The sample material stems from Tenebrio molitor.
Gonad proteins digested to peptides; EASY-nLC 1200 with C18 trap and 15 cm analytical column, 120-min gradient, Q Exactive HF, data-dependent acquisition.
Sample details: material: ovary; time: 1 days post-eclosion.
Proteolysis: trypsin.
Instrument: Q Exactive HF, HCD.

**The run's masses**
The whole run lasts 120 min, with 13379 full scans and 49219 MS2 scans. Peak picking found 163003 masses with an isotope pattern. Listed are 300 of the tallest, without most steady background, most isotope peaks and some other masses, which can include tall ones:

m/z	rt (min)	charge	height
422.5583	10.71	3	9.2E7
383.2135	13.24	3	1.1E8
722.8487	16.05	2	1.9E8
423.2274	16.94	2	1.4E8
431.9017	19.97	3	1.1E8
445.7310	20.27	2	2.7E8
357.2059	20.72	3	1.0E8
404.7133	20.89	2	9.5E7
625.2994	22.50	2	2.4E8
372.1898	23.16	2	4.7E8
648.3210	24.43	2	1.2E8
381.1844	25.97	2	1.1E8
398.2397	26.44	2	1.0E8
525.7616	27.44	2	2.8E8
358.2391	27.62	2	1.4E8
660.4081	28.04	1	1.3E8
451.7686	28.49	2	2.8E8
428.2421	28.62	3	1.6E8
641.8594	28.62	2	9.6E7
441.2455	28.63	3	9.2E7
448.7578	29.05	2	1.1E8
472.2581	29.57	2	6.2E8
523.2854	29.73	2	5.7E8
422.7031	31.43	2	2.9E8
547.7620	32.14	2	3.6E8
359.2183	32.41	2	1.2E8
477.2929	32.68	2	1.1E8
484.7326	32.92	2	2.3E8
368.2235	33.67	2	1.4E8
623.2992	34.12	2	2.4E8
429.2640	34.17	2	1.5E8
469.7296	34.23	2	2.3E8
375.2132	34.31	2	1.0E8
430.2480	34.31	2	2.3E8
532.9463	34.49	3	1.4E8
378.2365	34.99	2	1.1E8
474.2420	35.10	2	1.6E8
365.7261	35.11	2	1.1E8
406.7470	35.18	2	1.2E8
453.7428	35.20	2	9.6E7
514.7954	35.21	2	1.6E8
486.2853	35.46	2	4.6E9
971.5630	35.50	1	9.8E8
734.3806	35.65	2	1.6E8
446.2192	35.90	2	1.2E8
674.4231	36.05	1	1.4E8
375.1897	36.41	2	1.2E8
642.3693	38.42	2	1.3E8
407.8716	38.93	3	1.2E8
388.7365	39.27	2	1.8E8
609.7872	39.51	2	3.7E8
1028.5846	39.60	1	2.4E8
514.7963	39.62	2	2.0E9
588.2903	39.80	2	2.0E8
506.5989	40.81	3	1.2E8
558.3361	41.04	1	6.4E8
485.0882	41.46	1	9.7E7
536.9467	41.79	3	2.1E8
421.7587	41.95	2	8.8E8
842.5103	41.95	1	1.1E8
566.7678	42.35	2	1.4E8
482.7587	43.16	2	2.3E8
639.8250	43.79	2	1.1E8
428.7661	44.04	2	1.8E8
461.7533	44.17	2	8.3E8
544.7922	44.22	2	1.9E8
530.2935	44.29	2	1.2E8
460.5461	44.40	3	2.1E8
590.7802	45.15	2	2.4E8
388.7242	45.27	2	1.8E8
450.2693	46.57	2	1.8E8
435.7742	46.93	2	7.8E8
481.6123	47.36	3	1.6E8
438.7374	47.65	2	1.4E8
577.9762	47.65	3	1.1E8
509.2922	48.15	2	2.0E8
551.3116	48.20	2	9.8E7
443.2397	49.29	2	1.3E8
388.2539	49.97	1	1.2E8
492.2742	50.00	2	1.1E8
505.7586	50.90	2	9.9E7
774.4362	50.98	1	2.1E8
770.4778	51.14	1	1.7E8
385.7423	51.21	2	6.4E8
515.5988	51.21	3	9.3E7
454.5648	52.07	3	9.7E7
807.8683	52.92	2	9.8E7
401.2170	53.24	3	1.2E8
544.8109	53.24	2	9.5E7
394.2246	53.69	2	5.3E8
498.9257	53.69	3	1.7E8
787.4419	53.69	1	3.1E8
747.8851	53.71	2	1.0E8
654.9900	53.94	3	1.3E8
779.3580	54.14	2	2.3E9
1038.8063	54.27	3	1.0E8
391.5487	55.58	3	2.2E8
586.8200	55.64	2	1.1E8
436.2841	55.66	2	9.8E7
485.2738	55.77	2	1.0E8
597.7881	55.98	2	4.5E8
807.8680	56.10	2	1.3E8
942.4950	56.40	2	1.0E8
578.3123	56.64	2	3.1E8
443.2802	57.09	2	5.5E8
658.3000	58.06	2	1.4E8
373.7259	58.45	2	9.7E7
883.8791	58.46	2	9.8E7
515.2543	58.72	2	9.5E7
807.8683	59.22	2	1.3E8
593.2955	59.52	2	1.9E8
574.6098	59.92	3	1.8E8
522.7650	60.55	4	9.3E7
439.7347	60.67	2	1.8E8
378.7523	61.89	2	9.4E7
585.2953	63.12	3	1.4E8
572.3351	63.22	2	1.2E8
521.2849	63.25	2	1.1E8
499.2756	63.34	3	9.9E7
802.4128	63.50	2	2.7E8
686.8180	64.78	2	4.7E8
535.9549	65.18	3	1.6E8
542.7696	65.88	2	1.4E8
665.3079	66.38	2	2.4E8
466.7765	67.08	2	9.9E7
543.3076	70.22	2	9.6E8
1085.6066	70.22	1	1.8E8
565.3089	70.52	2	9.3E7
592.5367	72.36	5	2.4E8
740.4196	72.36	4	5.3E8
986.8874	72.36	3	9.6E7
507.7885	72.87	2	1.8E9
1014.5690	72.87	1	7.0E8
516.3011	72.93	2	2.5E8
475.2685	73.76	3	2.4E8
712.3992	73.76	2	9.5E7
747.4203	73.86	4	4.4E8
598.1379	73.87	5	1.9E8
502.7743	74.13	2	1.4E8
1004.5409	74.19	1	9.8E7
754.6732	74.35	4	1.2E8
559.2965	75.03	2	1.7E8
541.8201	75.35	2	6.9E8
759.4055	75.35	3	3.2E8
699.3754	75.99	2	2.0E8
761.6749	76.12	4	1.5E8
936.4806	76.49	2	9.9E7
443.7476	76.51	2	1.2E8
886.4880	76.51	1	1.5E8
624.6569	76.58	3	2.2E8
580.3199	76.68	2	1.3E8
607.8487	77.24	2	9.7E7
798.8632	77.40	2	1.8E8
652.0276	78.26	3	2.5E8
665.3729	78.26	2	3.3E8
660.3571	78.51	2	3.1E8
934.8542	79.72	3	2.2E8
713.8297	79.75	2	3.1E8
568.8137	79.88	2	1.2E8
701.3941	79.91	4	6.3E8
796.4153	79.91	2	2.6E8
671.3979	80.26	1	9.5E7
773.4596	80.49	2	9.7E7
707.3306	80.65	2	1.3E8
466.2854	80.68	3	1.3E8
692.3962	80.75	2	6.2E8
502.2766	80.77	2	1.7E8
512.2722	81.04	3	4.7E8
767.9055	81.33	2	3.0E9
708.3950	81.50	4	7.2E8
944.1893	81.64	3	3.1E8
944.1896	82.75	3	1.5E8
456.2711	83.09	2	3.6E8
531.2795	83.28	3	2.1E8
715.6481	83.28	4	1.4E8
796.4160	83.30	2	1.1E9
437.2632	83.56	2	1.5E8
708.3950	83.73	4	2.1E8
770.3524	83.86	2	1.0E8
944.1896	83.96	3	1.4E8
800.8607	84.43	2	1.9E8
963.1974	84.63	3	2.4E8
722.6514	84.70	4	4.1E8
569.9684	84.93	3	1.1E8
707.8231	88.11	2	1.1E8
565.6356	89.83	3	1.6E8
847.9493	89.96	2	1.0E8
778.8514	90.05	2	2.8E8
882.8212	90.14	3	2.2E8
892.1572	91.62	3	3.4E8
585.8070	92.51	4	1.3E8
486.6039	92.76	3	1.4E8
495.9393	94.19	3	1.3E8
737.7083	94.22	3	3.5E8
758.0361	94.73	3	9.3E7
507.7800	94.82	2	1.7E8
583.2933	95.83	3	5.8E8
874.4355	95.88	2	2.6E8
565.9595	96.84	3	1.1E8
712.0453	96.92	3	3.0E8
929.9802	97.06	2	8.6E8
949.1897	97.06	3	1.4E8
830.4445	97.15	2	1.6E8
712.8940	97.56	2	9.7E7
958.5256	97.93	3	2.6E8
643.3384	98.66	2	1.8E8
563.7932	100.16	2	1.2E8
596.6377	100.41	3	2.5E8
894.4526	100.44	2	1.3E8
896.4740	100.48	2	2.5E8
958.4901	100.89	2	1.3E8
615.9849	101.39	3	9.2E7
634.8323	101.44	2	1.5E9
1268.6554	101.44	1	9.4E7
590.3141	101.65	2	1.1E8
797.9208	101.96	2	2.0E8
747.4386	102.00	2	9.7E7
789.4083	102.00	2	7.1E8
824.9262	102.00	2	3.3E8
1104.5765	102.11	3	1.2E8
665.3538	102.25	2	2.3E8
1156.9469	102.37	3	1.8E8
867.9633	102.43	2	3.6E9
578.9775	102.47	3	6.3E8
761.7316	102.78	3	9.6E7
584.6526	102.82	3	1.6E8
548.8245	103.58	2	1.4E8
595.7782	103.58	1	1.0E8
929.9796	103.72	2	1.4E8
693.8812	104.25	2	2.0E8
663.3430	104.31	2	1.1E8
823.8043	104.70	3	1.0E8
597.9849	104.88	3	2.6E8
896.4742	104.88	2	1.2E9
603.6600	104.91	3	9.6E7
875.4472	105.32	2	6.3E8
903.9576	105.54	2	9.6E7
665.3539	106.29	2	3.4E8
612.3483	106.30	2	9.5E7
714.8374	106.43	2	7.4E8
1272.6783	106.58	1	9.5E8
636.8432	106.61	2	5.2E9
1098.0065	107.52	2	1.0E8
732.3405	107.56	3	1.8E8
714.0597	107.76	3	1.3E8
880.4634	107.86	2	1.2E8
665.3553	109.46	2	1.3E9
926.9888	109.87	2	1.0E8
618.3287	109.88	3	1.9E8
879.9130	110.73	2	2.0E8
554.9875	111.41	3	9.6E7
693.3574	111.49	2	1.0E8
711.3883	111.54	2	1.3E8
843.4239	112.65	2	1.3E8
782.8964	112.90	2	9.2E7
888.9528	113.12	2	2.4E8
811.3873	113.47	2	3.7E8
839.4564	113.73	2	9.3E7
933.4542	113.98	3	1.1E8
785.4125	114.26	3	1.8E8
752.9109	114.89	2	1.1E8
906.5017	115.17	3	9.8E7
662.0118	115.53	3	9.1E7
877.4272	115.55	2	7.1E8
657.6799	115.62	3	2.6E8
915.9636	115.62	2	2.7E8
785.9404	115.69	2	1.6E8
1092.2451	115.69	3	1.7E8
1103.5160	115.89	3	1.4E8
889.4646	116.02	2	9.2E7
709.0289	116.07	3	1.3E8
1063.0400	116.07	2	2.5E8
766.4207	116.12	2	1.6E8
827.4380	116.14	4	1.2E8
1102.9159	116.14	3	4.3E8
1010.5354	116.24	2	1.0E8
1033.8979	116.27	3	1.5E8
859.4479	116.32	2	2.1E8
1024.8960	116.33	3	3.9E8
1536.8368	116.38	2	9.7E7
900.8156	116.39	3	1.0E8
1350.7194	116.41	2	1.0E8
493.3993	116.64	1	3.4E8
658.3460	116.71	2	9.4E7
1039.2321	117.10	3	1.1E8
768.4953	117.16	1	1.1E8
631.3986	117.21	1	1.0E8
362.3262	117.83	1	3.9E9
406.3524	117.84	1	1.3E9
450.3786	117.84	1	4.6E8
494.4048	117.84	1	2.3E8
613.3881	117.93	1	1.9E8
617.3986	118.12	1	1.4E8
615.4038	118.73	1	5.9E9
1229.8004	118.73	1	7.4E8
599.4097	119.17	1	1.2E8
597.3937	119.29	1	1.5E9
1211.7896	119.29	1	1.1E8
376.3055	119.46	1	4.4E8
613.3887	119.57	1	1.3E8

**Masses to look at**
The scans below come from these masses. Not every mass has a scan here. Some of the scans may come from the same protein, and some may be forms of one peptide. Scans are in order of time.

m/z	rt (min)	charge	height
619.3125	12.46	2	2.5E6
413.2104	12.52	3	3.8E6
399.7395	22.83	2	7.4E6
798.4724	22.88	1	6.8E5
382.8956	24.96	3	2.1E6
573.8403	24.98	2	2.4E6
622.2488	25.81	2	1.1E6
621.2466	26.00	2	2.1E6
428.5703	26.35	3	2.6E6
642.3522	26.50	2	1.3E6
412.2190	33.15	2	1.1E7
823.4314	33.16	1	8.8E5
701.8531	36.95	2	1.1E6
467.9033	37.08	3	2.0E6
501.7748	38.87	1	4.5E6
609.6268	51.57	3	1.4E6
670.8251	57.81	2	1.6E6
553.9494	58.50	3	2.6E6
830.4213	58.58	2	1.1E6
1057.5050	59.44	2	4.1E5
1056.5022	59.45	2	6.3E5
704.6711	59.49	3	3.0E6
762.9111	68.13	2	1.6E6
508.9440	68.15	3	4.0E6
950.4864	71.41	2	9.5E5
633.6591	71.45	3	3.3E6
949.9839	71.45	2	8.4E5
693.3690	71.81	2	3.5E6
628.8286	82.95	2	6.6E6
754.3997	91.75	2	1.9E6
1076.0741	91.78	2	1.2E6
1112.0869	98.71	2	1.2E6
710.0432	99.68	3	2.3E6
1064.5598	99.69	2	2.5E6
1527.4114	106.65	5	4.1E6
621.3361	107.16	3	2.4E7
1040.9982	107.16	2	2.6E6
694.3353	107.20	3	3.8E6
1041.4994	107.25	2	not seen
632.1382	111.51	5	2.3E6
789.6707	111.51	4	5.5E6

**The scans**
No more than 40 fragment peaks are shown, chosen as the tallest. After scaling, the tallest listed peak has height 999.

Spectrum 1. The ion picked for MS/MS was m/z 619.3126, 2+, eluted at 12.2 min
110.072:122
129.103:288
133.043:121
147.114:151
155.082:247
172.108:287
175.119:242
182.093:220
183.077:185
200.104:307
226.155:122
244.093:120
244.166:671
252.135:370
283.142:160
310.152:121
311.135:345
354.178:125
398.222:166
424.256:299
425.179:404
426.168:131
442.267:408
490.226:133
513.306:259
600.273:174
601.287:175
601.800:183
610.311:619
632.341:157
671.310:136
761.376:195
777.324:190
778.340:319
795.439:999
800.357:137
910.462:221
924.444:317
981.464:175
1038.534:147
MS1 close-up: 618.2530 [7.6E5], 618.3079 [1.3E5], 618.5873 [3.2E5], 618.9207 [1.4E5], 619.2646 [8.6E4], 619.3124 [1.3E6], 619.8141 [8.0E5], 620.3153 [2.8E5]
Best hit: QAQDPNAAPTPK (prob. 99%)
From: Moesin/ezrin/radixin homolog 1 (GEV33_008956, A0A8J6LA58)
Fragment matches: 147.11 y(1), 244.17 y(2), 442.27 y(4), 513.31 y(5), 795.44 y(8), 398.22 y(8)^2, 910.46 y(9), 1038.53 y(10), 200.10 b(2), 129.10 y(1)-18, 226.16 y(2)-18, 424.26 y(4)-18, 182.09 b(2)-18, 183.08 b(2)-17, 310.15 b(3)-18, 311.14 b(3)-17, 425.18 b(4)-18, 426.17 b(4)-17, 778.34 b(8)-18, 172.11 a(2), 610.31 precursor-18^2, 244.09 internal QD, 283.14 internal PNA, 354.18 internal PNAA
Further peaks fit a co-eluting peptide: GREEQAEC(cam)DGTEEGER/3 at m/z 617.92, with 175.12 y(1), 490.23 y(4), 600.27 b(5), 671.31 b(6), 800.36 b(7)

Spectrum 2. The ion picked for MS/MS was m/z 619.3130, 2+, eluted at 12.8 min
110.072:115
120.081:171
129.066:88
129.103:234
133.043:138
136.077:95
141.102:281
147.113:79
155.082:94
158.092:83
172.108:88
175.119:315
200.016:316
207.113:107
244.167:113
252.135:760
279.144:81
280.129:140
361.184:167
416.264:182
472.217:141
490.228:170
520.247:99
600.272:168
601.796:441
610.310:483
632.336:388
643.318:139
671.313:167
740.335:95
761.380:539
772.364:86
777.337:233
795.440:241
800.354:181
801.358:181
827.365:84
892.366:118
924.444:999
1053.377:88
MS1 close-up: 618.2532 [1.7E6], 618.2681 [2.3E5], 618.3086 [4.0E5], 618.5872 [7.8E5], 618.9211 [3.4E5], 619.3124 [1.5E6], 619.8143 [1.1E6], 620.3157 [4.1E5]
Same precursor as scan 1. The peaks in common include that scan's y(1), y(2) and y(8).
Best hit: QAQDPNAAPTPK (prob. 90%)
From: Moesin/ezrin/radixin homolog 1 (GEV33_008956, A0A8J6LA58)
Fragment matches: 147.11 y(1), 244.17 y(2), 795.44 y(8), 129.10 y(1)-18, 172.11 a(2), 610.31 precursor-18^2
Further peaks fit a co-eluting peptide: GREEQAEC(cam)DGTEEGER/3 at m/z 617.92, with 175.12 y(1), 361.18 y(3), 472.22 b(4), 490.23 y(4), 600.27 b(5), 671.31 b(6), 777.34 y(7), 800.35 b(7), 892.37 y(8)

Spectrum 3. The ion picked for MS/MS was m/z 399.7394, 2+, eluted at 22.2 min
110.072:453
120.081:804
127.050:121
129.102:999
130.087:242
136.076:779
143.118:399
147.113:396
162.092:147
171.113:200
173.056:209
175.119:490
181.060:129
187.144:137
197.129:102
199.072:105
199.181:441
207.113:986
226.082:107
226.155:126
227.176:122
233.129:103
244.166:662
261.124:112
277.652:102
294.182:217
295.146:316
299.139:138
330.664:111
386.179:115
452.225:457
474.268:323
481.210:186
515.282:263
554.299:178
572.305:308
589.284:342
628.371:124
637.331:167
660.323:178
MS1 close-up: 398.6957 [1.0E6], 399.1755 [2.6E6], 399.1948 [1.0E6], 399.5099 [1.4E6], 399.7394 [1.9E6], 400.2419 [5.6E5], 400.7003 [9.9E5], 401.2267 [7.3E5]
Best hit: LIVNDPK (prob. 90%)
From: Moesin/ezrin/radixin homolog 1 (GEV33_008956, A0A8J6LA58)
Fragment matches: 147.11 y(1), 244.17 y(2), 572.31 y(5), 227.18 b(2), 129.10 y(1)-18, 130.09 y(1)-17, 226.16 y(2)-18, 554.30 y(5)-18, 277.65 y(5)-18^2, 199.18 a(2)

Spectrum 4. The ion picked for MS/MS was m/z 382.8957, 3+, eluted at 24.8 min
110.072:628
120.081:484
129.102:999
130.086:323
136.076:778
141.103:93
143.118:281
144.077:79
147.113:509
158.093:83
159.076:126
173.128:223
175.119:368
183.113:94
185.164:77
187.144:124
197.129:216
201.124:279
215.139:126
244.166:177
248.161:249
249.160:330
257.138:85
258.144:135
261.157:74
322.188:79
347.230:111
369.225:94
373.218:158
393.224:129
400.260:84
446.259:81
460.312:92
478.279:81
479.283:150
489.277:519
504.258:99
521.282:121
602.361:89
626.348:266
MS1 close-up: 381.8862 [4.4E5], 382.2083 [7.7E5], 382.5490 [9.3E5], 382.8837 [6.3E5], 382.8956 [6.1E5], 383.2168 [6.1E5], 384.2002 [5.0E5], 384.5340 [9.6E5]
Best hit: KISATGELVTK (prob. 99%)
From: Moesin/ezrin/radixin homolog 1 (GEV33_008956, A0A8J6LA58)
Fragment matches: 147.11 y(1), 248.16 y(2), 347.23 y(3), 460.31 y(4), 400.26 b(4), 129.10 y(1)-18, 130.09 y(1)-17

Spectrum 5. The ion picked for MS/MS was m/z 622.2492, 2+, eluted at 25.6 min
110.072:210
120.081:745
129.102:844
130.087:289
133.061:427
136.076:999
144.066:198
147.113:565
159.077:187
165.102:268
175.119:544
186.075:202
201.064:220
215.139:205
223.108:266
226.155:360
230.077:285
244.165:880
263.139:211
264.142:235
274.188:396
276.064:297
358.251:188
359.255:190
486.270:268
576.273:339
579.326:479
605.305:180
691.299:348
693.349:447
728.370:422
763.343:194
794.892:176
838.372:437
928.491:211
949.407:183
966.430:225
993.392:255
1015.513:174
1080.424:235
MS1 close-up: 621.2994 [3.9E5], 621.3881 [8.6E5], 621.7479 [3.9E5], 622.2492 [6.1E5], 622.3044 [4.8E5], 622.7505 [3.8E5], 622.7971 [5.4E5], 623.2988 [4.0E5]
Best hit: DC(cam)QFDENTGR via the M+2 peak (prob. 99%)
From: Moesin/ezrin/radixin homolog 1 (GEV33_008956, A0A8J6LA58)
Fragment matches: 175.12 y(1), 576.27 y(5), 691.30 y(6), 838.37 y(7), 966.43 y(8), 276.06 b(2), 949.41 y(8)-17, 120.08 imm F

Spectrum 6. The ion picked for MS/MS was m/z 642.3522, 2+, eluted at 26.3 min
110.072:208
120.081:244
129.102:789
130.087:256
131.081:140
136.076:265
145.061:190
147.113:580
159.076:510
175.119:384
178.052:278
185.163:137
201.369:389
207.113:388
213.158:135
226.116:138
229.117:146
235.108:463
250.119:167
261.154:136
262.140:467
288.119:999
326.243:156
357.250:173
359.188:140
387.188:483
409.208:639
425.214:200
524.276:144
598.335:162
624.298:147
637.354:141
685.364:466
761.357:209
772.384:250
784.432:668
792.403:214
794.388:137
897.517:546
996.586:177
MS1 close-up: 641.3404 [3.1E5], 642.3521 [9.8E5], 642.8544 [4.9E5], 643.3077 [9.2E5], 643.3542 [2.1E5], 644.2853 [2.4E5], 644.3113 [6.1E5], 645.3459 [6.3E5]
Best hit: TGEVIVSTHVNK (prob. 99%)
From: Moesin/ezrin/radixin homolog 1 (GEV33_008956, A0A8J6LA58)
Fragment matches: 147.11 y(1), 261.15 y(2), 598.34 y(5), 685.36 y(6), 784.43 y(7), 897.52 y(8), 996.59 y(9), 159.08 b(2), 288.12 b(3), 387.19 b(4), 129.10 y(1)-18, 130.09 y(1)-17, 131.08 a(2), 185.16 internal VI-28, 213.16 internal VI, 229.12 internal EV, 425.21 internal VSTH, 110.07 imm H

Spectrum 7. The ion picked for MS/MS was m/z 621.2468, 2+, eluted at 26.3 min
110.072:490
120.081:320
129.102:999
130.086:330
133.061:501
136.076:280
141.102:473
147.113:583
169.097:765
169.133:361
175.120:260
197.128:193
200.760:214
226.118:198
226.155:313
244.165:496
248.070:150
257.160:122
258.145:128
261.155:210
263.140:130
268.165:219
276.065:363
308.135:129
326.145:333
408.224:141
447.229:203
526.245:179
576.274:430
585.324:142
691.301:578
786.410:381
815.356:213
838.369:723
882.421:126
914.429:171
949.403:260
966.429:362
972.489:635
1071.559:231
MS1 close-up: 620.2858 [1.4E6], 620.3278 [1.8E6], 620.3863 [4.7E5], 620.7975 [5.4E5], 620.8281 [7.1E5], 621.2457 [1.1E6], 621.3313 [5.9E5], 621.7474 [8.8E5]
Best hit: DC(cam)QFDENTGR (prob. 99%)
From: Moesin/ezrin/radixin homolog 1 (GEV33_008956, A0A8J6LA58)
Fragment matches: 175.12 y(1), 447.23 y(4), 576.27 y(5), 691.30 y(6), 838.37 y(7), 966.43 y(8), 276.07 b(2), 949.40 y(8)-17, 248.07 a(2), 120.08 imm F
Further peaks fit a co-eluting peptide: TSHVDYEFNK/2 at m/z 620.29, with 147.11 y(1), 261.16 y(2), 326.15 b(3), 408.22 y(3), 815.36 y(6), 914.43 y(7)

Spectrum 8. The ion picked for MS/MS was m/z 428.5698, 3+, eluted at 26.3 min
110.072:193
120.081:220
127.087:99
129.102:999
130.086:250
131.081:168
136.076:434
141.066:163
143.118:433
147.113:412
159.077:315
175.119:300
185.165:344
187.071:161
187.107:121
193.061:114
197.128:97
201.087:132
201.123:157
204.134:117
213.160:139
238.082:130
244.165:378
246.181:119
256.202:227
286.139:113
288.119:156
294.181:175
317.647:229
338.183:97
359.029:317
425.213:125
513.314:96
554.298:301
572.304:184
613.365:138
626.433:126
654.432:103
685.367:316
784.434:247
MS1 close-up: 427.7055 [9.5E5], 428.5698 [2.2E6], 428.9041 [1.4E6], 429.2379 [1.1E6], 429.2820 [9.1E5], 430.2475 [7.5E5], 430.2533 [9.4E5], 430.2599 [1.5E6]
The same neutral mass as scan 6, at another charge and at about the same time. Recurring here: that scan's b(2), b(3), y(1), y(6) and y(7).
Best hit: TGEVIVSTHVNK (prob. 99%)
From: Moesin/ezrin/radixin homolog 1 (GEV33_008956, A0A8J6LA58)
Fragment matches: 147.11 y(1), 131.08 y(2)^2, 685.37 y(6), 784.43 y(7), 159.08 b(2), 288.12 b(3), 129.10 y(1)-18, 130.09 y(1)-17, 141.07 b(2)-18, 286.14 internal GEV, 338.18 internal THV, 425.21 internal VSTH, 110.07 imm H

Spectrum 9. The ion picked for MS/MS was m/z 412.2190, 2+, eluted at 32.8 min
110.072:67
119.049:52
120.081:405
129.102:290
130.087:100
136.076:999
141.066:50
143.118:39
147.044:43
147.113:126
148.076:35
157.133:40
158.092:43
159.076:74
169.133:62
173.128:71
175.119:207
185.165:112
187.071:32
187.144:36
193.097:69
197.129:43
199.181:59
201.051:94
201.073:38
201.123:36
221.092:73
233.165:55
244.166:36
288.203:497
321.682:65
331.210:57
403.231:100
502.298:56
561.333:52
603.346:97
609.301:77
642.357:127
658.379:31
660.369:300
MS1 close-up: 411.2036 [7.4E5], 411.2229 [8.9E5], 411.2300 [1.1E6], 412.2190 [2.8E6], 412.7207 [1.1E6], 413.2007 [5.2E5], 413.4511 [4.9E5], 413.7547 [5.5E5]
Best hit: YGTVDLR (prob. 99%)
From: Moesin/ezrin/radixin homolog 1 (GEV33_008956, A0A8J6LA58)
Fragment matches: 175.12 y(1), 288.20 y(2), 403.23 y(3), 502.30 y(4), 603.35 y(5), 660.37 y(6), 221.09 b(2), 158.09 y(1)-17, 642.36 y(6)-18, 321.68 y(6)-18^2, 193.10 a(2), 141.07 internal GT-18, 159.08 internal GT, 173.13 internal TV-28, 201.12 internal TV, 136.08 imm Y

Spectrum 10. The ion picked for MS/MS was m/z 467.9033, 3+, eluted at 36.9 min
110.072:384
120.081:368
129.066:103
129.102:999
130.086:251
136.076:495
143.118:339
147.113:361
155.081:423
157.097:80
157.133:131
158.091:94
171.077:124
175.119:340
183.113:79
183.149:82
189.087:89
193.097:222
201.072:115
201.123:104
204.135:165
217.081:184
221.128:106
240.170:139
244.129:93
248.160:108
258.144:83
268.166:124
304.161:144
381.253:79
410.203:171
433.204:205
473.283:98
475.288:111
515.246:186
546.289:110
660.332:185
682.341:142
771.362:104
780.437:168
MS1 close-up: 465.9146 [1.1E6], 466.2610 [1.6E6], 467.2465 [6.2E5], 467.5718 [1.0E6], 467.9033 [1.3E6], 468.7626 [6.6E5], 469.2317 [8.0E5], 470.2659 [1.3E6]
Best hit: DKDGVVQNIEER (prob. 99%)
From: Moesin/ezrin/radixin homolog 1 (GEV33_008956, A0A8J6LA58)
Fragment matches: 175.12 y(1), 304.16 y(2), 433.20 y(3), 546.29 y(4), 660.33 y(5), 244.13 b(2), 515.25 b(5), 158.09 y(1)-17, 771.36 y(6)-17, 171.08 b(3)-18^2

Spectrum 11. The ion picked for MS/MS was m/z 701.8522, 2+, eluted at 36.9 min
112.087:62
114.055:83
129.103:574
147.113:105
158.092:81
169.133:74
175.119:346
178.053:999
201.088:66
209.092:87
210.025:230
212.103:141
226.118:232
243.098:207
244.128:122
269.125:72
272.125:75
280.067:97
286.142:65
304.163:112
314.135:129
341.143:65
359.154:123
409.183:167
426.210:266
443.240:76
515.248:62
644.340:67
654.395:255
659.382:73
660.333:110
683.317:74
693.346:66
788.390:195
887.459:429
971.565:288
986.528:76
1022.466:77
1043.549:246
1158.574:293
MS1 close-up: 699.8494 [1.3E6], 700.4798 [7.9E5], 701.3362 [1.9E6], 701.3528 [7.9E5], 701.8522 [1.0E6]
Best hit: DKDGVVQNIEER via the M+1 peak (prob. 99%)
From: Moesin/ezrin/radixin homolog 1 (GEV33_008956, A0A8J6LA58)
Fragment matches: 175.12 y(1), 304.16 y(2), 660.33 y(5), 788.39 y(6), 887.46 y(7), 986.53 y(8), 1043.55 y(9), 1158.57 y(10), 244.13 b(2), 359.15 b(3), 515.25 b(5), 158.09 y(1)-17, 226.12 b(2)-18, 341.14 b(3)-18, 272.13 internal DGV, 112.09 imm R-17

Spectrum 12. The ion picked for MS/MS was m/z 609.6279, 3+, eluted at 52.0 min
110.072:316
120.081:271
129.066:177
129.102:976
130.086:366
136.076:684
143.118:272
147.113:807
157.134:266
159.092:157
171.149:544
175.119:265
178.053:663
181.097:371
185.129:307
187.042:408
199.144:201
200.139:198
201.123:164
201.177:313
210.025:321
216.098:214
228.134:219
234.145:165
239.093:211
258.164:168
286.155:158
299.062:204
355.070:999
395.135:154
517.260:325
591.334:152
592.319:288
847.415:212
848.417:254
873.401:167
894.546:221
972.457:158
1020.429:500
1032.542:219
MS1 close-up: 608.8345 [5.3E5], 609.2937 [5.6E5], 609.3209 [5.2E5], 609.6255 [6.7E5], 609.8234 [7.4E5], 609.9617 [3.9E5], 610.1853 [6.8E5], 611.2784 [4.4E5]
Best hit: TNQVWVFDHHDNVSK via the M+1 peak (prob. 45%)
From: Moesin/ezrin/radixin homolog 1 (GEV33_008956, A0A8J6LA58), if the peptide is right
Fragment matches: 147.11 y(1), 234.15 y(2), 216.10 b(2), 129.10 y(1)-18, 130.09 y(1)-17, 972.46 b(8)-18, 110.07 imm H, 120.08 imm F, 159.09 imm W

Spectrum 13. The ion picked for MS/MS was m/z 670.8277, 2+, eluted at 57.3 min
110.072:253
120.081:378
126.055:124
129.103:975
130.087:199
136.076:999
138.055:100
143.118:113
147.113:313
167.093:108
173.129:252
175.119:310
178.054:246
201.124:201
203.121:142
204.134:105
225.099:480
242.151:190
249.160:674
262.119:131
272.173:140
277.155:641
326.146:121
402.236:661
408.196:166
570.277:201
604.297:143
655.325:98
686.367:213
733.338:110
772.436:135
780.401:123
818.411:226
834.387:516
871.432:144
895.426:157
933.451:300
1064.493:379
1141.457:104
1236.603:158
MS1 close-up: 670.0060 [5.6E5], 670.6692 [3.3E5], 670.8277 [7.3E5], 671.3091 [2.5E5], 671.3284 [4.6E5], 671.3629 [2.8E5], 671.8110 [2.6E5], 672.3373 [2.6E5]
Best hit: IYMVTESDPTGK (prob. 90%)
From: Moesin/ezrin/radixin homolog 1 (GEV33_008956, A0A8J6LA58)
Fragment matches: 147.11 y(1), 204.13 y(2), 402.24 y(4), 604.30 y(6), 733.34 y(7), 834.39 y(8), 933.45 y(9), 1064.49 y(10), 277.16 b(2), 408.20 b(3), 129.10 y(1)-18, 130.09 y(1)-17, 249.16 a(2), 173.13 internal VT-28, 201.12 internal VT, 136.08 imm Y

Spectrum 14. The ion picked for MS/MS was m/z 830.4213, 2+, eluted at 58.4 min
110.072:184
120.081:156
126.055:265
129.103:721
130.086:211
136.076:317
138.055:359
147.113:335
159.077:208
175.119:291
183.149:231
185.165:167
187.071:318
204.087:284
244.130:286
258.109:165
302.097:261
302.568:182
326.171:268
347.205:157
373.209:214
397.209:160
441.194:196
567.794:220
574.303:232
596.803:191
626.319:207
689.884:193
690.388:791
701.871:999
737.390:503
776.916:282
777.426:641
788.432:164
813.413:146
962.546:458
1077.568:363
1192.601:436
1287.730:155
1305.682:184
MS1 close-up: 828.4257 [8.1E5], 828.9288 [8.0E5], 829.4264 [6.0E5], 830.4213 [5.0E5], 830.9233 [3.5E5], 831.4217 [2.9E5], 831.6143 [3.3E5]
Best hit: ADAPIDDGKSPFVTAR (prob. 99%)
From: Moesin/ezrin/radixin homolog 1 (GEV33_008956, A0A8J6LA58)
Fragment matches: 175.12 y(1), 347.21 y(3), 690.39 y(6), 777.43 y(7), 962.55 y(9), 1077.57 y(10), 1192.60 y(11), 596.80 y(11)^2, 1305.68 y(12), 701.87 y(13)^2, 737.39 y(14)^2, 187.07 b(2), 258.11 b(3), 159.08 a(2), 326.17 internal PID, 397.21 internal DAPI, 626.32 internal PIDDGK, 120.08 imm F

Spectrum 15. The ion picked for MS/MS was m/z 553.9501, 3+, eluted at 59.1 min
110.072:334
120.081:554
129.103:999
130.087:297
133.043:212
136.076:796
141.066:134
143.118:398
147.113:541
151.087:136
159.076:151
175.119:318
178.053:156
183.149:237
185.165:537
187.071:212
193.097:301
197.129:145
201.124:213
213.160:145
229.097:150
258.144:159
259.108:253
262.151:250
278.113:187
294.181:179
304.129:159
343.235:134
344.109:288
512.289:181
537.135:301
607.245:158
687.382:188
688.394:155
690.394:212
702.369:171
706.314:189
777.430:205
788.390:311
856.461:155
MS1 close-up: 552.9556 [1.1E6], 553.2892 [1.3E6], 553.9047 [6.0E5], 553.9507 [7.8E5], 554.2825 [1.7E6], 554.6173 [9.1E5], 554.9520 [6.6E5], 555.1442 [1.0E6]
The same neutral mass as scan 14, in a different charge state. The peaks in common include scan 14's b(2), y(1), y(6) and y(7).
Best hit: ADAPIDDGKSPFVTAR (prob. 90%)
From: Moesin/ezrin/radixin homolog 1 (GEV33_008956, A0A8J6LA58)
Fragment matches: 175.12 y(1), 690.39 y(6), 777.43 y(7), 187.07 b(2), 159.08 a(2), 120.08 imm F

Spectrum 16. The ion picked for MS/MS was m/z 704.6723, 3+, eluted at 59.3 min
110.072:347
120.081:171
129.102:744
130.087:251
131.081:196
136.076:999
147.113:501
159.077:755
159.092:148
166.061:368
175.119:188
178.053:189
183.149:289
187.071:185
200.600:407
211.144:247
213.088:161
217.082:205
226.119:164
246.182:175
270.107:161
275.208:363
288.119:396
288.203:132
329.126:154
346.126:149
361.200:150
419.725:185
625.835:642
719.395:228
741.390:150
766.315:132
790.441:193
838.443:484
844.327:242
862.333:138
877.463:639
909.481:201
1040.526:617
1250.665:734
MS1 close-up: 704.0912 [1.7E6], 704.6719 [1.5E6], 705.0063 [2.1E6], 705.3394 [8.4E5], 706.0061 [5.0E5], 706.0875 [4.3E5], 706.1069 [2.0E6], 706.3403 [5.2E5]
Best hit: TGETDETGAPLYSASEIDKK (prob. 90%)
From: Moesin/ezrin/radixin homolog 1 (GEV33_008956, A0A8J6LA58)
Fragment matches: 147.11 y(1), 275.21 y(2), 719.40 y(6), 877.46 y(8), 1040.53 y(9), 1250.67 y(11), 625.84 y(11)^2, 159.08 b(2), 288.12 b(3), 129.10 y(1)-18, 130.09 y(1)-17, 270.11 b(3)-18, 844.33 b(9)-18, 131.08 a(2), 183.15 internal PL-28, 187.07 internal GE, 211.14 internal PL, 217.08 internal TD, 226.12 internal GAP, 346.13 internal ETD, 136.08 imm Y

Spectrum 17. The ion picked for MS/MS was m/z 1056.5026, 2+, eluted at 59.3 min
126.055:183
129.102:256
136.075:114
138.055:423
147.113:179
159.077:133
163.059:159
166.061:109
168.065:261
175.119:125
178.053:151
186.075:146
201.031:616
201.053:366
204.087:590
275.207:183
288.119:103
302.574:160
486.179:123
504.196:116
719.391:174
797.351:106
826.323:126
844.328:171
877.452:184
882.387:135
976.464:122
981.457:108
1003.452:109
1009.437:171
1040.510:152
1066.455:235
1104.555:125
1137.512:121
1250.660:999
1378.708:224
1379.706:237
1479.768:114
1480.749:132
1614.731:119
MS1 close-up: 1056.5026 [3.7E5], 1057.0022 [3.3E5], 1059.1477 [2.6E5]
The same neutral mass as scan 16, in a different charge state and at about the same time. Shared peaks include that scan's b(2), b(3), y(1), y(2), y(6), y(8), y(9) and y(11).
Best hit: TGETDETGAPLYSASEIDKK (prob. 99%)
From: Moesin/ezrin/radixin homolog 1 (GEV33_008956, A0A8J6LA58)
Fragment matches: 147.11 y(1), 275.21 y(2), 719.39 y(6), 877.45 y(8), 1040.51 y(9), 1250.66 y(11), 1378.71 y(13), 1479.77 y(14), 159.08 b(2), 288.12 b(3), 504.20 b(5), 129.10 y(1)-18, 486.18 b(5)-18, 844.33 b(9)-18, 136.08 imm Y, 1379.71 y(13) M+1

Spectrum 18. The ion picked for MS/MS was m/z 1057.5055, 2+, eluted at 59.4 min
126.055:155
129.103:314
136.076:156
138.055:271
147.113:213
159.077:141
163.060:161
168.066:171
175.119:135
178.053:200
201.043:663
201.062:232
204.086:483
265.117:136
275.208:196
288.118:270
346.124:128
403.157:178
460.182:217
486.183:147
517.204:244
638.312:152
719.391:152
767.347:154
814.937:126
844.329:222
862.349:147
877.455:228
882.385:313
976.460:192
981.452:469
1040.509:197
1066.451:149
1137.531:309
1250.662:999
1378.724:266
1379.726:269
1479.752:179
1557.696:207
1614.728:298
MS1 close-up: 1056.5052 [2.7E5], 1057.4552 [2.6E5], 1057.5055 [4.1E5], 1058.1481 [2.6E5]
Best hit: TGETDETGAPLYSASEIDKK via the M+2 peak (prob. 99%)
From: Moesin/ezrin/radixin homolog 1 (GEV33_008956, A0A8J6LA58)
Fragment matches: 147.11 y(1), 275.21 y(2), 719.39 y(6), 877.46 y(8), 1040.51 y(9), 1250.66 y(11), 1378.72 y(13), 1479.75 y(14), 159.08 b(2), 288.12 b(3), 862.35 b(9), 129.10 y(1)-18, 486.18 b(5)-18, 844.33 b(9)-18, 346.12 internal ETD, 136.08 imm Y, 1379.73 y(13) M+1

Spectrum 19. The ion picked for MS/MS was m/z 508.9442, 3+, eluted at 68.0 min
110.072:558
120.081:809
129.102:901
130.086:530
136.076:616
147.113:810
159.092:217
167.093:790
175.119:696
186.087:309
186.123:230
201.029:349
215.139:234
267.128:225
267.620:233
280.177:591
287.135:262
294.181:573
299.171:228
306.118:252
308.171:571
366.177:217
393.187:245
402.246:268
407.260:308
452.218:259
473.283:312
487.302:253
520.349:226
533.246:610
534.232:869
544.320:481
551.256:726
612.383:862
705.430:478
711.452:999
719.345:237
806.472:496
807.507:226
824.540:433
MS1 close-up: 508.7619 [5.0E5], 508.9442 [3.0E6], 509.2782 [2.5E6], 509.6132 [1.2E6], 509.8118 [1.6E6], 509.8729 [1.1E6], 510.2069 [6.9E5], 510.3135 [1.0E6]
Best hit: QGHIDPATGQILFK (prob. 99%)
From: Moesin/ezrin/radixin homolog 1 (GEV33_008956, A0A8J6LA58)
Fragment matches: 147.11 y(1), 294.18 y(2), 407.26 y(3), 520.35 y(4), 705.43 y(6), 806.47 y(7), 186.09 b(2), 551.26 b(5), 719.35 b(7), 129.10 y(1)-18, 130.09 y(1)-17, 306.12 b(3)-17, 533.25 b(5)-18, 534.23 b(5)-17, 267.13 b(5)-18^2, 267.62 b(5)-17^2, 287.14 internal TGQ, 299.17 internal GQI, 308.17 internal GHI, 366.18 internal HID, 110.07 imm H, 120.08 imm F

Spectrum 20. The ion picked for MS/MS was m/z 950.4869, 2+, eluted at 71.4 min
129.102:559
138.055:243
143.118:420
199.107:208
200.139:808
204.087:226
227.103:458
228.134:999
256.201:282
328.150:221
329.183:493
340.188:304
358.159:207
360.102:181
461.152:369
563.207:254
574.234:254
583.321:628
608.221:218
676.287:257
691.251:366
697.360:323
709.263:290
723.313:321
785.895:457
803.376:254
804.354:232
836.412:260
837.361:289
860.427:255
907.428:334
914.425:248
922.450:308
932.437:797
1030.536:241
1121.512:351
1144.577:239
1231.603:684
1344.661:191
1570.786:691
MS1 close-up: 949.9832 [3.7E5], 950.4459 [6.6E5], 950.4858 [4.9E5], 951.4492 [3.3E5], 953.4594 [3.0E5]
Best hit: NITPEISNGLYNPTTHK via the M+1 peak (prob. 99%)
From: Moesin/ezrin/radixin homolog 1 (GEV33_008956, A0A8J6LA58)
Fragment matches: 583.32 y(5), 697.36 y(6), 860.43 y(7), 1030.54 y(9), 1144.58 y(10), 1231.60 y(11), 1570.79 y(14), 785.90 y(14)^2, 836.41 y(15)^2, 228.13 b(2), 329.18 b(3), 129.10 y(1)-18, 200.14 a(2), 199.11 internal TP, 227.10 internal PE, 328.15 internal TPE, 340.19 internal PEI

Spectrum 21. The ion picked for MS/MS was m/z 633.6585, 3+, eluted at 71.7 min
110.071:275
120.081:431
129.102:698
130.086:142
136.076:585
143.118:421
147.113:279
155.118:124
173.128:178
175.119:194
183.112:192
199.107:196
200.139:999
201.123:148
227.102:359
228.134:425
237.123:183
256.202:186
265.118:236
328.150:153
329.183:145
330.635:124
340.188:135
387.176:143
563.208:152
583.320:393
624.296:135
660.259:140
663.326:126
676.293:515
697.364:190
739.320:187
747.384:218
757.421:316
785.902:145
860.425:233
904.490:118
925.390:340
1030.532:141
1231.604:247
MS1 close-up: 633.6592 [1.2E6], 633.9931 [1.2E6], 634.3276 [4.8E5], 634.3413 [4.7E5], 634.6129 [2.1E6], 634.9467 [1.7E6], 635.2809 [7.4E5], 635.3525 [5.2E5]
Best hit: NITPEISNGLYNPTTHK (prob. 99%)
From: Moesin/ezrin/radixin homolog 1 (GEV33_008956, A0A8J6LA58)
Fragment matches: 147.11 y(1), 583.32 y(5), 697.36 y(6), 860.43 y(7), 1030.53 y(9), 1231.60 y(11), 785.90 y(14)^2, 228.13 b(2), 329.18 b(3), 129.10 y(1)-18, 130.09 y(1)-17, 200.14 a(2), 328.15 internal TPE, 340.19 internal PEI, 110.07 imm H, 136.08 imm Y

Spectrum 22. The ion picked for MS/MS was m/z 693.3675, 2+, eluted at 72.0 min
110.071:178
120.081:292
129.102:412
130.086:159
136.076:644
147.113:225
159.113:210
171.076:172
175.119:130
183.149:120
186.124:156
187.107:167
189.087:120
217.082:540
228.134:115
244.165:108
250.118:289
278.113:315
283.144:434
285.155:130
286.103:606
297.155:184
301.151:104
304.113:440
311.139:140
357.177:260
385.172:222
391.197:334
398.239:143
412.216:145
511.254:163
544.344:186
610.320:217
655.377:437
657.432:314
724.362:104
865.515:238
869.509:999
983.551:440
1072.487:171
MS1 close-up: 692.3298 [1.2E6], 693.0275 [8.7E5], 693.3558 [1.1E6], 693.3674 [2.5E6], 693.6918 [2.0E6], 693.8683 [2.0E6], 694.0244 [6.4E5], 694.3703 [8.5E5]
Best hit: TDSVNPDLGQVIK (prob. 99%)
From: Moesin/ezrin/radixin homolog 1 (GEV33_008956, A0A8J6LA58)
Fragment matches: 147.11 y(1), 544.34 y(5), 657.43 y(6), 869.51 y(8), 983.55 y(9), 217.08 b(2), 304.11 b(3), 129.10 y(1)-18, 130.09 y(1)-17, 286.10 b(3)-18, 385.17 b(4)-18, 189.09 a(2), 285.16 internal GQV, 301.15 internal SVN, 398.24 internal LGQV, 511.25 internal PDLGQ, 610.32 internal PDLGQV

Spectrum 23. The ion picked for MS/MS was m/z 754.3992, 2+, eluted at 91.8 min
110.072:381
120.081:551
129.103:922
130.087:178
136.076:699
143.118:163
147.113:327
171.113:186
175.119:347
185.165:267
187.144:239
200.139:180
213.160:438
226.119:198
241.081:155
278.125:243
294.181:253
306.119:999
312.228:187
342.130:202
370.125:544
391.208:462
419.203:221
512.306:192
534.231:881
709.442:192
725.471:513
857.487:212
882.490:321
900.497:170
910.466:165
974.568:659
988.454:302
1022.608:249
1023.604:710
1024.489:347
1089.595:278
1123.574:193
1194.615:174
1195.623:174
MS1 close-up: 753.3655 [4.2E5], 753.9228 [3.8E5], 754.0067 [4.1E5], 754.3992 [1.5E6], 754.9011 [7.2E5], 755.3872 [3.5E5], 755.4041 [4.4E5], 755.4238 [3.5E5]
Relative to scan 19, the neutral mass is about 17.03 Da lighter. Recurring here: scan 19's y(1) and y(2). Shifted by that mass: scan 19's b(5) to 534.23.
Best hit: (pyro)-QGHIDPATGQILFK (prob. 90%)
From: Moesin/ezrin/radixin homolog 1 (GEV33_008956, A0A8J6LA58)
Fragment matches: 147.11 y(1), 294.18 y(2), 974.57 y(9), 1089.60 y(10), 306.12 b(3), 419.20 b(4), 534.23 b(5), 988.45 b(10), 129.10 y(1)-18, 130.09 y(1)-17, 278.13 a(3), 391.21 a(4), 110.07 imm H, 120.08 imm F

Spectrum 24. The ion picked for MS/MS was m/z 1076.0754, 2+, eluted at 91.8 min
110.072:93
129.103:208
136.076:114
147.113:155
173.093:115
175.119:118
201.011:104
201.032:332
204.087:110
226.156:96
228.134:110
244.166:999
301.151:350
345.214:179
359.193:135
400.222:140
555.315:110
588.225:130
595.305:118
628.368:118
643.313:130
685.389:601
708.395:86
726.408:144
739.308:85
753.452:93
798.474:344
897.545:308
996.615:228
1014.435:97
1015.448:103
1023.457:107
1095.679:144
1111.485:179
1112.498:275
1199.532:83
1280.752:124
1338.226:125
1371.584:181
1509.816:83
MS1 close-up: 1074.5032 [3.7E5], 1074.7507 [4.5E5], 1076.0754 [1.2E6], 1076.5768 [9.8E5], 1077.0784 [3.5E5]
Best hit: TAQVNENNGQVVVIGGIVDPK (prob. 99%)
From: Moesin/ezrin/radixin homolog 1 (GEV33_008956, A0A8J6LA58)
Fragment matches: 147.11 y(1), 244.17 y(2), 359.19 y(3), 628.37 y(6), 685.39 y(7), 798.47 y(8), 897.55 y(9), 996.62 y(10), 1095.68 y(11), 1280.75 y(13), 173.09 b(2), 301.15 b(3), 400.22 b(4), 643.31 b(6), 129.10 y(1)-18, 226.16 y(2)-18, 228.13 internal QV

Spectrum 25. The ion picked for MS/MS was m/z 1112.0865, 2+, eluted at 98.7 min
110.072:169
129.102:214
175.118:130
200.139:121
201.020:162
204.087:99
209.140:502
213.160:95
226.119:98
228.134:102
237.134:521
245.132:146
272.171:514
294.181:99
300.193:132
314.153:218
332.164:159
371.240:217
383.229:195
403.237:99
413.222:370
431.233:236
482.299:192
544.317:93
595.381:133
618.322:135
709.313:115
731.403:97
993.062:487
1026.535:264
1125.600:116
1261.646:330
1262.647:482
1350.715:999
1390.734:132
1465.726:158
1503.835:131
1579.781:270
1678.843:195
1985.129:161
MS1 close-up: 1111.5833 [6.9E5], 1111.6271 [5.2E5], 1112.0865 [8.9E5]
Best hit: LMSVIVNDPQVNQNGEIVPR via the M+1 peak (prob. 99%)
From: Moesin/ezrin/radixin homolog 1 (GEV33_008956, A0A8J6LA58)
Fragment matches: 175.12 y(1), 272.17 y(2), 371.24 y(3), 1026.54 y(9), 1125.60 y(10), 1350.72 y(12), 1465.73 y(13), 1579.78 y(14), 1678.84 y(15), 245.13 b(2), 332.16 b(3), 431.23 b(4), 544.32 b(5), 618.32 y(11)-18^2, 314.15 b(3)-18, 413.22 b(4)-18, 403.24 a(4), 200.14 internal QV-28, 213.16 internal VI, 226.12 internal PQ, 228.13 internal QV, 300.19 internal SVI

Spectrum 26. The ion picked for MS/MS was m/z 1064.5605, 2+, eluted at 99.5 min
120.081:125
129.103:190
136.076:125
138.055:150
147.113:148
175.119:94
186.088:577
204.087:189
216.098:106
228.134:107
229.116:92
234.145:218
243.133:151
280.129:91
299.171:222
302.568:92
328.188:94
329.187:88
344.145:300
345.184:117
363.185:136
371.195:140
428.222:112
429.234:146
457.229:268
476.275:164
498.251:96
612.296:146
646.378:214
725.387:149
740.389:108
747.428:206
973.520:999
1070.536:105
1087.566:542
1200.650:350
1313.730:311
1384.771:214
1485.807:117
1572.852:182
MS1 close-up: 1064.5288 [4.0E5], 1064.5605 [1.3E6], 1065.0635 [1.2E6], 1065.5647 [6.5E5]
Best hit: GQIEQSTALLNPETGLIESK (prob. 99%)
From: Moesin/ezrin/radixin homolog 1 (GEV33_008956, A0A8J6LA58)
Fragment matches: 147.11 y(1), 234.15 y(2), 363.19 y(3), 476.28 y(4), 646.38 y(6), 747.43 y(7), 973.52 y(9), 1087.57 y(10), 1200.65 y(11), 1313.73 y(12), 1384.77 y(13), 1485.81 y(14), 1572.85 y(15), 186.09 b(2), 299.17 b(3), 129.10 y(1)-18, 1070.54 y(10)-17, 216.10 internal QS, 228.13 internal LN, 243.13 internal IE, 371.20 internal QIE

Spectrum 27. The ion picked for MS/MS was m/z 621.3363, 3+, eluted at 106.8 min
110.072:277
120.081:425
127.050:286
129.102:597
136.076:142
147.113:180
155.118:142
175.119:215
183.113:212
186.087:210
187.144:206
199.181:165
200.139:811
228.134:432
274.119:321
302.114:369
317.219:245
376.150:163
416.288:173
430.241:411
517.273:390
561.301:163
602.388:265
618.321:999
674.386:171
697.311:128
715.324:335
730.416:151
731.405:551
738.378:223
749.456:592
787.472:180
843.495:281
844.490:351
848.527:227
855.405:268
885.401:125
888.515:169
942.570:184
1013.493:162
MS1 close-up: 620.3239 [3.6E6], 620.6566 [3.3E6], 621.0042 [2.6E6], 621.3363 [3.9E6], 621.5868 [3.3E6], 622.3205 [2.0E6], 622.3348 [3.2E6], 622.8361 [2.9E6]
Best hit: TGKPDDTLGQVFSVVGLK via the M+1 peak (prob. 65%) or TGKPDDTLGQ(deam)VFSVVGLK (prob. 25%)
The 1 Da shift has two readings: isotope or deamidation.
From: Moesin/ezrin/radixin homolog 1 (GEV33_008956, A0A8J6LA58)
Fragment matches, assuming the first: 147.11 y(1), 317.22 y(3), 416.29 y(4), 602.39 y(6), 749.46 y(7), 848.53 y(8), 715.32 b(7), 1013.49 b(10), 129.10 y(1)-18, 697.31 b(7)-18, 120.08 imm F

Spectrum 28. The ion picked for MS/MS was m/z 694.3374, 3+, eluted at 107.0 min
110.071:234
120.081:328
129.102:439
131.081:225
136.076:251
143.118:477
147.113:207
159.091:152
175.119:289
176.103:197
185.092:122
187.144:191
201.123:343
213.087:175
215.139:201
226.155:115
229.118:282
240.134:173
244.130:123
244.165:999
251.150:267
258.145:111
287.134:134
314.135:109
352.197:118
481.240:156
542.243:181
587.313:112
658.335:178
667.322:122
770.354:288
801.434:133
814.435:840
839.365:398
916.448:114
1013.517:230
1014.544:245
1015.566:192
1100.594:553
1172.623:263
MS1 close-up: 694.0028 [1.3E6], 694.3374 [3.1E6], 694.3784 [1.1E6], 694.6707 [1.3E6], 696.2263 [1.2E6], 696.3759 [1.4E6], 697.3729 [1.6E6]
Best hit: IHTEWGDIDPDTLDIDPK via the M+1 peak (prob. 99%)
From: Moesin/ezrin/radixin homolog 1 (GEV33_008956, A0A8J6LA58)
Fragment matches: 147.11 y(1), 244.17 y(2), 801.43 y(7), 1013.52 y(9), 251.15 b(2), 352.20 b(3), 481.24 b(4), 667.32 b(5), 839.37 b(7), 129.10 y(1)-18, 226.16 y(2)-18, 314.14 internal PDT, 542.24 internal PDTLD, 110.07 imm H, 159.09 imm W

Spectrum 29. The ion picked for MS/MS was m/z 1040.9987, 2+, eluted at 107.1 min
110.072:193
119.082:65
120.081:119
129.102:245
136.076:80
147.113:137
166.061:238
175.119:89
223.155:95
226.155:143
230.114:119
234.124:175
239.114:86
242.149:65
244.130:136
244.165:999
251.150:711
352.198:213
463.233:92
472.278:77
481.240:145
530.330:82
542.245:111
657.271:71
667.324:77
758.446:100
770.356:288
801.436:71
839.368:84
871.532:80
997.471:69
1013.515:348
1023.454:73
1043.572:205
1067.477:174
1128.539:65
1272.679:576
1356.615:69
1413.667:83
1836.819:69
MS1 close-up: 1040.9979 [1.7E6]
Best hit: IHTEWGDIDPDTLDIDPK via the M+1 peak (prob. 99%)
From: Moesin/ezrin/radixin homolog 1 (GEV33_008956, A0A8J6LA58)
Fragment matches: 147.11 y(1), 244.17 y(2), 472.28 y(4), 801.44 y(7), 1013.52 y(9), 1128.54 y(10), 1413.67 y(13), 251.15 b(2), 352.20 b(3), 481.24 b(4), 667.32 b(5), 839.37 b(7), 1067.48 b(9), 1836.82 b(16), 129.10 y(1)-18, 226.16 y(2)-18, 463.23 b(4)-18, 223.16 a(2), 239.11 internal HT, 542.25 internal PDTLD, 110.07 imm H

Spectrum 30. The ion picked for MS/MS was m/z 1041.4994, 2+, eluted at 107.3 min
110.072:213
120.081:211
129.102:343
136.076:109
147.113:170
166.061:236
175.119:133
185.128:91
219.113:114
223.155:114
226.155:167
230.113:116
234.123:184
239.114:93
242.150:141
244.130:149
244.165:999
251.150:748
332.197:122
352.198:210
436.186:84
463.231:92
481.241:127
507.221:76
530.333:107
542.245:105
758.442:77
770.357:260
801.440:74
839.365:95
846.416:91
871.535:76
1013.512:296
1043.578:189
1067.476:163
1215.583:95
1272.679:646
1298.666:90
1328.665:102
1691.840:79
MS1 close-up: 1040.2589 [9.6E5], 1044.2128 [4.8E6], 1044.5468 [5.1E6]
Best hit: IHTEWGDIDPDTLDIDPK via the M+2 peak (prob. 90%)
From: Moesin/ezrin/radixin homolog 1 (GEV33_008956, A0A8J6LA58)
Fragment matches: 147.11 y(1), 244.17 y(2), 801.44 y(7), 1013.51 y(9), 251.15 b(2), 352.20 b(3), 481.24 b(4), 839.37 b(7), 1067.48 b(9), 129.10 y(1)-18, 226.16 y(2)-18, 463.23 b(4)-18, 223.16 a(2), 239.11 internal HT, 542.25 internal PDTLD, 110.07 imm H

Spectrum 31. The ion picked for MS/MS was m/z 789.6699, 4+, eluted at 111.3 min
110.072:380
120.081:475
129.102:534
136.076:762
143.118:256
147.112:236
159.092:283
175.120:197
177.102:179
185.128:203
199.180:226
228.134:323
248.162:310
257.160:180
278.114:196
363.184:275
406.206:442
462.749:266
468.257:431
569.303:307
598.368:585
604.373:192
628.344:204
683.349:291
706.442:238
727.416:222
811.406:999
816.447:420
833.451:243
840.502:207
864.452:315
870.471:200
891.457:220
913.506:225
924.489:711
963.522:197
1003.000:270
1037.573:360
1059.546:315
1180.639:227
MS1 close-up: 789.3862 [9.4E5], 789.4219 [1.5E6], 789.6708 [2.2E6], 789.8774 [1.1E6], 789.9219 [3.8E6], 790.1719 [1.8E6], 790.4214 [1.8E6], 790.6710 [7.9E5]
Best hit: RDPVTNQLILNYAQIDLSHFPDLKDTK via the M+1 peak (prob. 99%)
From: Moesin/ezrin/radixin homolog 1 (GEV33_008956, A0A8J6LA58)
Fragment matches: 147.11 y(1), 248.16 y(2), 363.18 y(3), 604.37 y(5), 816.45 y(7), 963.52 y(8), 864.45 y(15)^2, 1003.00 y(17)^2, 1059.55 y(18)^2, 468.26 b(4), 569.30 b(5), 683.35 b(6), 811.41 b(7), 406.21 b(7)^2, 924.49 b(8), 462.75 b(8)^2, 1037.57 b(9), 870.47 b(15)^2, 129.10 y(1)-18, 228.13 internal LN, 278.11 internal NY, 110.07 imm H, 120.08 imm F, 136.08 imm Y

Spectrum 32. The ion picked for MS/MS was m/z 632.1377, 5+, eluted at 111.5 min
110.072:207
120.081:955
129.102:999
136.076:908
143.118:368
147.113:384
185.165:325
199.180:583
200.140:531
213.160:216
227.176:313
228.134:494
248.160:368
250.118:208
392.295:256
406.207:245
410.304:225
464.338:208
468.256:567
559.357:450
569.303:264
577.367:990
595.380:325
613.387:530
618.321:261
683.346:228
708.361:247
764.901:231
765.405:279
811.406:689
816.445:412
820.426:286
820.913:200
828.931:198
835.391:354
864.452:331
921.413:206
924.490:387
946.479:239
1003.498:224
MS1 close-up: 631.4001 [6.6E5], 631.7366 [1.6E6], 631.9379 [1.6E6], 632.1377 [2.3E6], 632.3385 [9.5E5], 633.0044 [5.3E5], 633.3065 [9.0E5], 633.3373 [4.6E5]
Best hit: RDPVTNQLILNYAQIDLSHFPDLKDTK via the M+2 peak (prob. 80%) or RDPVTNQLILN(deam)YAQIDLSHFPDLKDTK via the M+1 peak (prob. 5%)
The 1 Da shift has two readings: isotope or deamidation.
From: Moesin/ezrin/radixin homolog 1 (GEV33_008956, A0A8J6LA58)
Fragment matches, assuming the first: 147.11 y(1), 248.16 y(2), 816.45 y(7), 708.36 y(12)^2, 764.90 y(13)^2, 828.93 y(14)^2, 864.45 y(15)^2, 468.26 b(4), 569.30 b(5), 683.35 b(6), 811.41 b(7), 406.21 b(7)^2, 924.49 b(8), 129.10 y(1)-18, 946.48 y(8)-17, 820.43 y(14)-17^2, 199.18 internal LI-28, 200.14 internal LN-28, 227.18 internal LI, 228.13 internal LN, 110.07 imm H, 120.08 imm F, 136.08 imm Y, 765.41 y(13)^2 M+1

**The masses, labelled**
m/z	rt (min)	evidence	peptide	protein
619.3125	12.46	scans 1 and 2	QAQDPNAAPTPK	Moesin/ezrin/radixin homolog 1 (A0A8J6LA58)
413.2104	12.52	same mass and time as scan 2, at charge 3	QAQDPNAAPTPK	Moesin/ezrin/radixin homolog 1 (A0A8J6LA58)
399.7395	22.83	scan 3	LIVNDPK	Moesin/ezrin/radixin homolog 1 (A0A8J6LA58)
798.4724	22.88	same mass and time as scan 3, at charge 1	LIVNDPK	Moesin/ezrin/radixin homolog 1 (A0A8J6LA58)
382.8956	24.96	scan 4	KISATGELVTK	Moesin/ezrin/radixin homolog 1 (A0A8J6LA58)
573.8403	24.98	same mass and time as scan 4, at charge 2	KISATGELVTK	Moesin/ezrin/radixin homolog 1 (A0A8J6LA58)
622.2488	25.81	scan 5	DC(cam)QFDENTGR via the M+2 peak	Moesin/ezrin/radixin homolog 1 (A0A8J6LA58)
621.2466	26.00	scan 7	DC(cam)QFDENTGR	Moesin/ezrin/radixin homolog 1 (A0A8J6LA58)
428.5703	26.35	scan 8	TGEVIVSTHVNK	Moesin/ezrin/radixin homolog 1 (A0A8J6LA58)
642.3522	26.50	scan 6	TGEVIVSTHVNK	Moesin/ezrin/radixin homolog 1 (A0A8J6LA58)
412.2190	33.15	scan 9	YGTVDLR	Moesin/ezrin/radixin homolog 1 (A0A8J6LA58)
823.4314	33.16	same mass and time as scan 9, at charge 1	YGTVDLR	Moesin/ezrin/radixin homolog 1 (A0A8J6LA58)
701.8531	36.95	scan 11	DKDGVVQNIEER via the M+1 peak	Moesin/ezrin/radixin homolog 1 (A0A8J6LA58)
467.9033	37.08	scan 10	DKDGVVQNIEER	Moesin/ezrin/radixin homolog 1 (A0A8J6LA58)
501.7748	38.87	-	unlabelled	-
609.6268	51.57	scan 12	TNQVWVFDHHDNVSK via the M+1 peak (only a guess)	Moesin/ezrin/radixin homolog 1 (A0A8J6LA58), if the peptide is right
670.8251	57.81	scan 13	IYMVTESDPTGK	Moesin/ezrin/radixin homolog 1 (A0A8J6LA58)
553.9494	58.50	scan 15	ADAPIDDGKSPFVTAR	Moesin/ezrin/radixin homolog 1 (A0A8J6LA58)
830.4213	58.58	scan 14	ADAPIDDGKSPFVTAR	Moesin/ezrin/radixin homolog 1 (A0A8J6LA58)
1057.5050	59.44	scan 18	TGETDETGAPLYSASEIDKK via the M+2 peak	Moesin/ezrin/radixin homolog 1 (A0A8J6LA58)
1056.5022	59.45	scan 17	TGETDETGAPLYSASEIDKK	Moesin/ezrin/radixin homolog 1 (A0A8J6LA58)
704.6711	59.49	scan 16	TGETDETGAPLYSASEIDKK	Moesin/ezrin/radixin homolog 1 (A0A8J6LA58)
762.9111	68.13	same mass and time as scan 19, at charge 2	QGHIDPATGQILFK	Moesin/ezrin/radixin homolog 1 (A0A8J6LA58)
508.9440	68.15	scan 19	QGHIDPATGQILFK	Moesin/ezrin/radixin homolog 1 (A0A8J6LA58)
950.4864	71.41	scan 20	NITPEISNGLYNPTTHK via the M+1 peak	Moesin/ezrin/radixin homolog 1 (A0A8J6LA58)
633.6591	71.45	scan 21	NITPEISNGLYNPTTHK	Moesin/ezrin/radixin homolog 1 (A0A8J6LA58)
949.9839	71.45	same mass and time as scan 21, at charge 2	NITPEISNGLYNPTTHK	Moesin/ezrin/radixin homolog 1 (A0A8J6LA58)
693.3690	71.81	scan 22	TDSVNPDLGQVIK	Moesin/ezrin/radixin homolog 1 (A0A8J6LA58)
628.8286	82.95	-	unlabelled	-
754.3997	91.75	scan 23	(pyro)-QGHIDPATGQILFK	Moesin/ezrin/radixin homolog 1 (A0A8J6LA58)
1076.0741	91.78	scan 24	TAQVNENNGQVVVIGGIVDPK	Moesin/ezrin/radixin homolog 1 (A0A8J6LA58)
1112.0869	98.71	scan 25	LMSVIVNDPQVNQNGEIVPR via the M+1 peak	Moesin/ezrin/radixin homolog 1 (A0A8J6LA58)
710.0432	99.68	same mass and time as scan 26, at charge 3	GQIEQSTALLNPETGLIESK	Moesin/ezrin/radixin homolog 1 (A0A8J6LA58)
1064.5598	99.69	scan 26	GQIEQSTALLNPETGLIESK	Moesin/ezrin/radixin homolog 1 (A0A8J6LA58)
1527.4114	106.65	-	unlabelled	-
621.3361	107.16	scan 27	TGKPDDTLGQVFSVVGLK via the M+1 peak (uncertain)	Moesin/ezrin/radixin homolog 1 (A0A8J6LA58)
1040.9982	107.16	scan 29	IHTEWGDIDPDTLDIDPK via the M+1 peak	Moesin/ezrin/radixin homolog 1 (A0A8J6LA58)
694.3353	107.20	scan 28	IHTEWGDIDPDTLDIDPK via the M+1 peak	Moesin/ezrin/radixin homolog 1 (A0A8J6LA58)
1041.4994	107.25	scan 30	IHTEWGDIDPDTLDIDPK via the M+2 peak	Moesin/ezrin/radixin homolog 1 (A0A8J6LA58)
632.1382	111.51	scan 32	RDPVTNQLILNYAQIDLSHFPDLKDTK via the M+2 peak (uncertain)	Moesin/ezrin/radixin homolog 1 (A0A8J6LA58)
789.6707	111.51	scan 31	RDPVTNQLILNYAQIDLSHFPDLKDTK via the M+1 peak	Moesin/ezrin/radixin homolog 1 (A0A8J6LA58)

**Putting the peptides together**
- Scans 1, 2, 3, 4, 5, 6, 7, 8, 9, 10, 11, 13, 14, 15, 16, 17, 18, 19, 20, 21, 22, 23, 24, 25, 26, 27, 28, 29, 30, 31 and 32: 19 peptides of Moesin/ezrin/radixin homolog 1 (GEV33_008956, A0A8J6LA58). These scans cover residues 2323-2352, 2377-2396, 2407-2413, 2421-2441, 2493-2510, 2548-2560, 2589-2605, 2634-2647, 2665-2684, 2763-2782, 2805-2816, 2824-2833, 2889-2906, 2910-2936, 2994-3005 and 3011-3038 of its 3252 residues. Scan 12 may belong here too.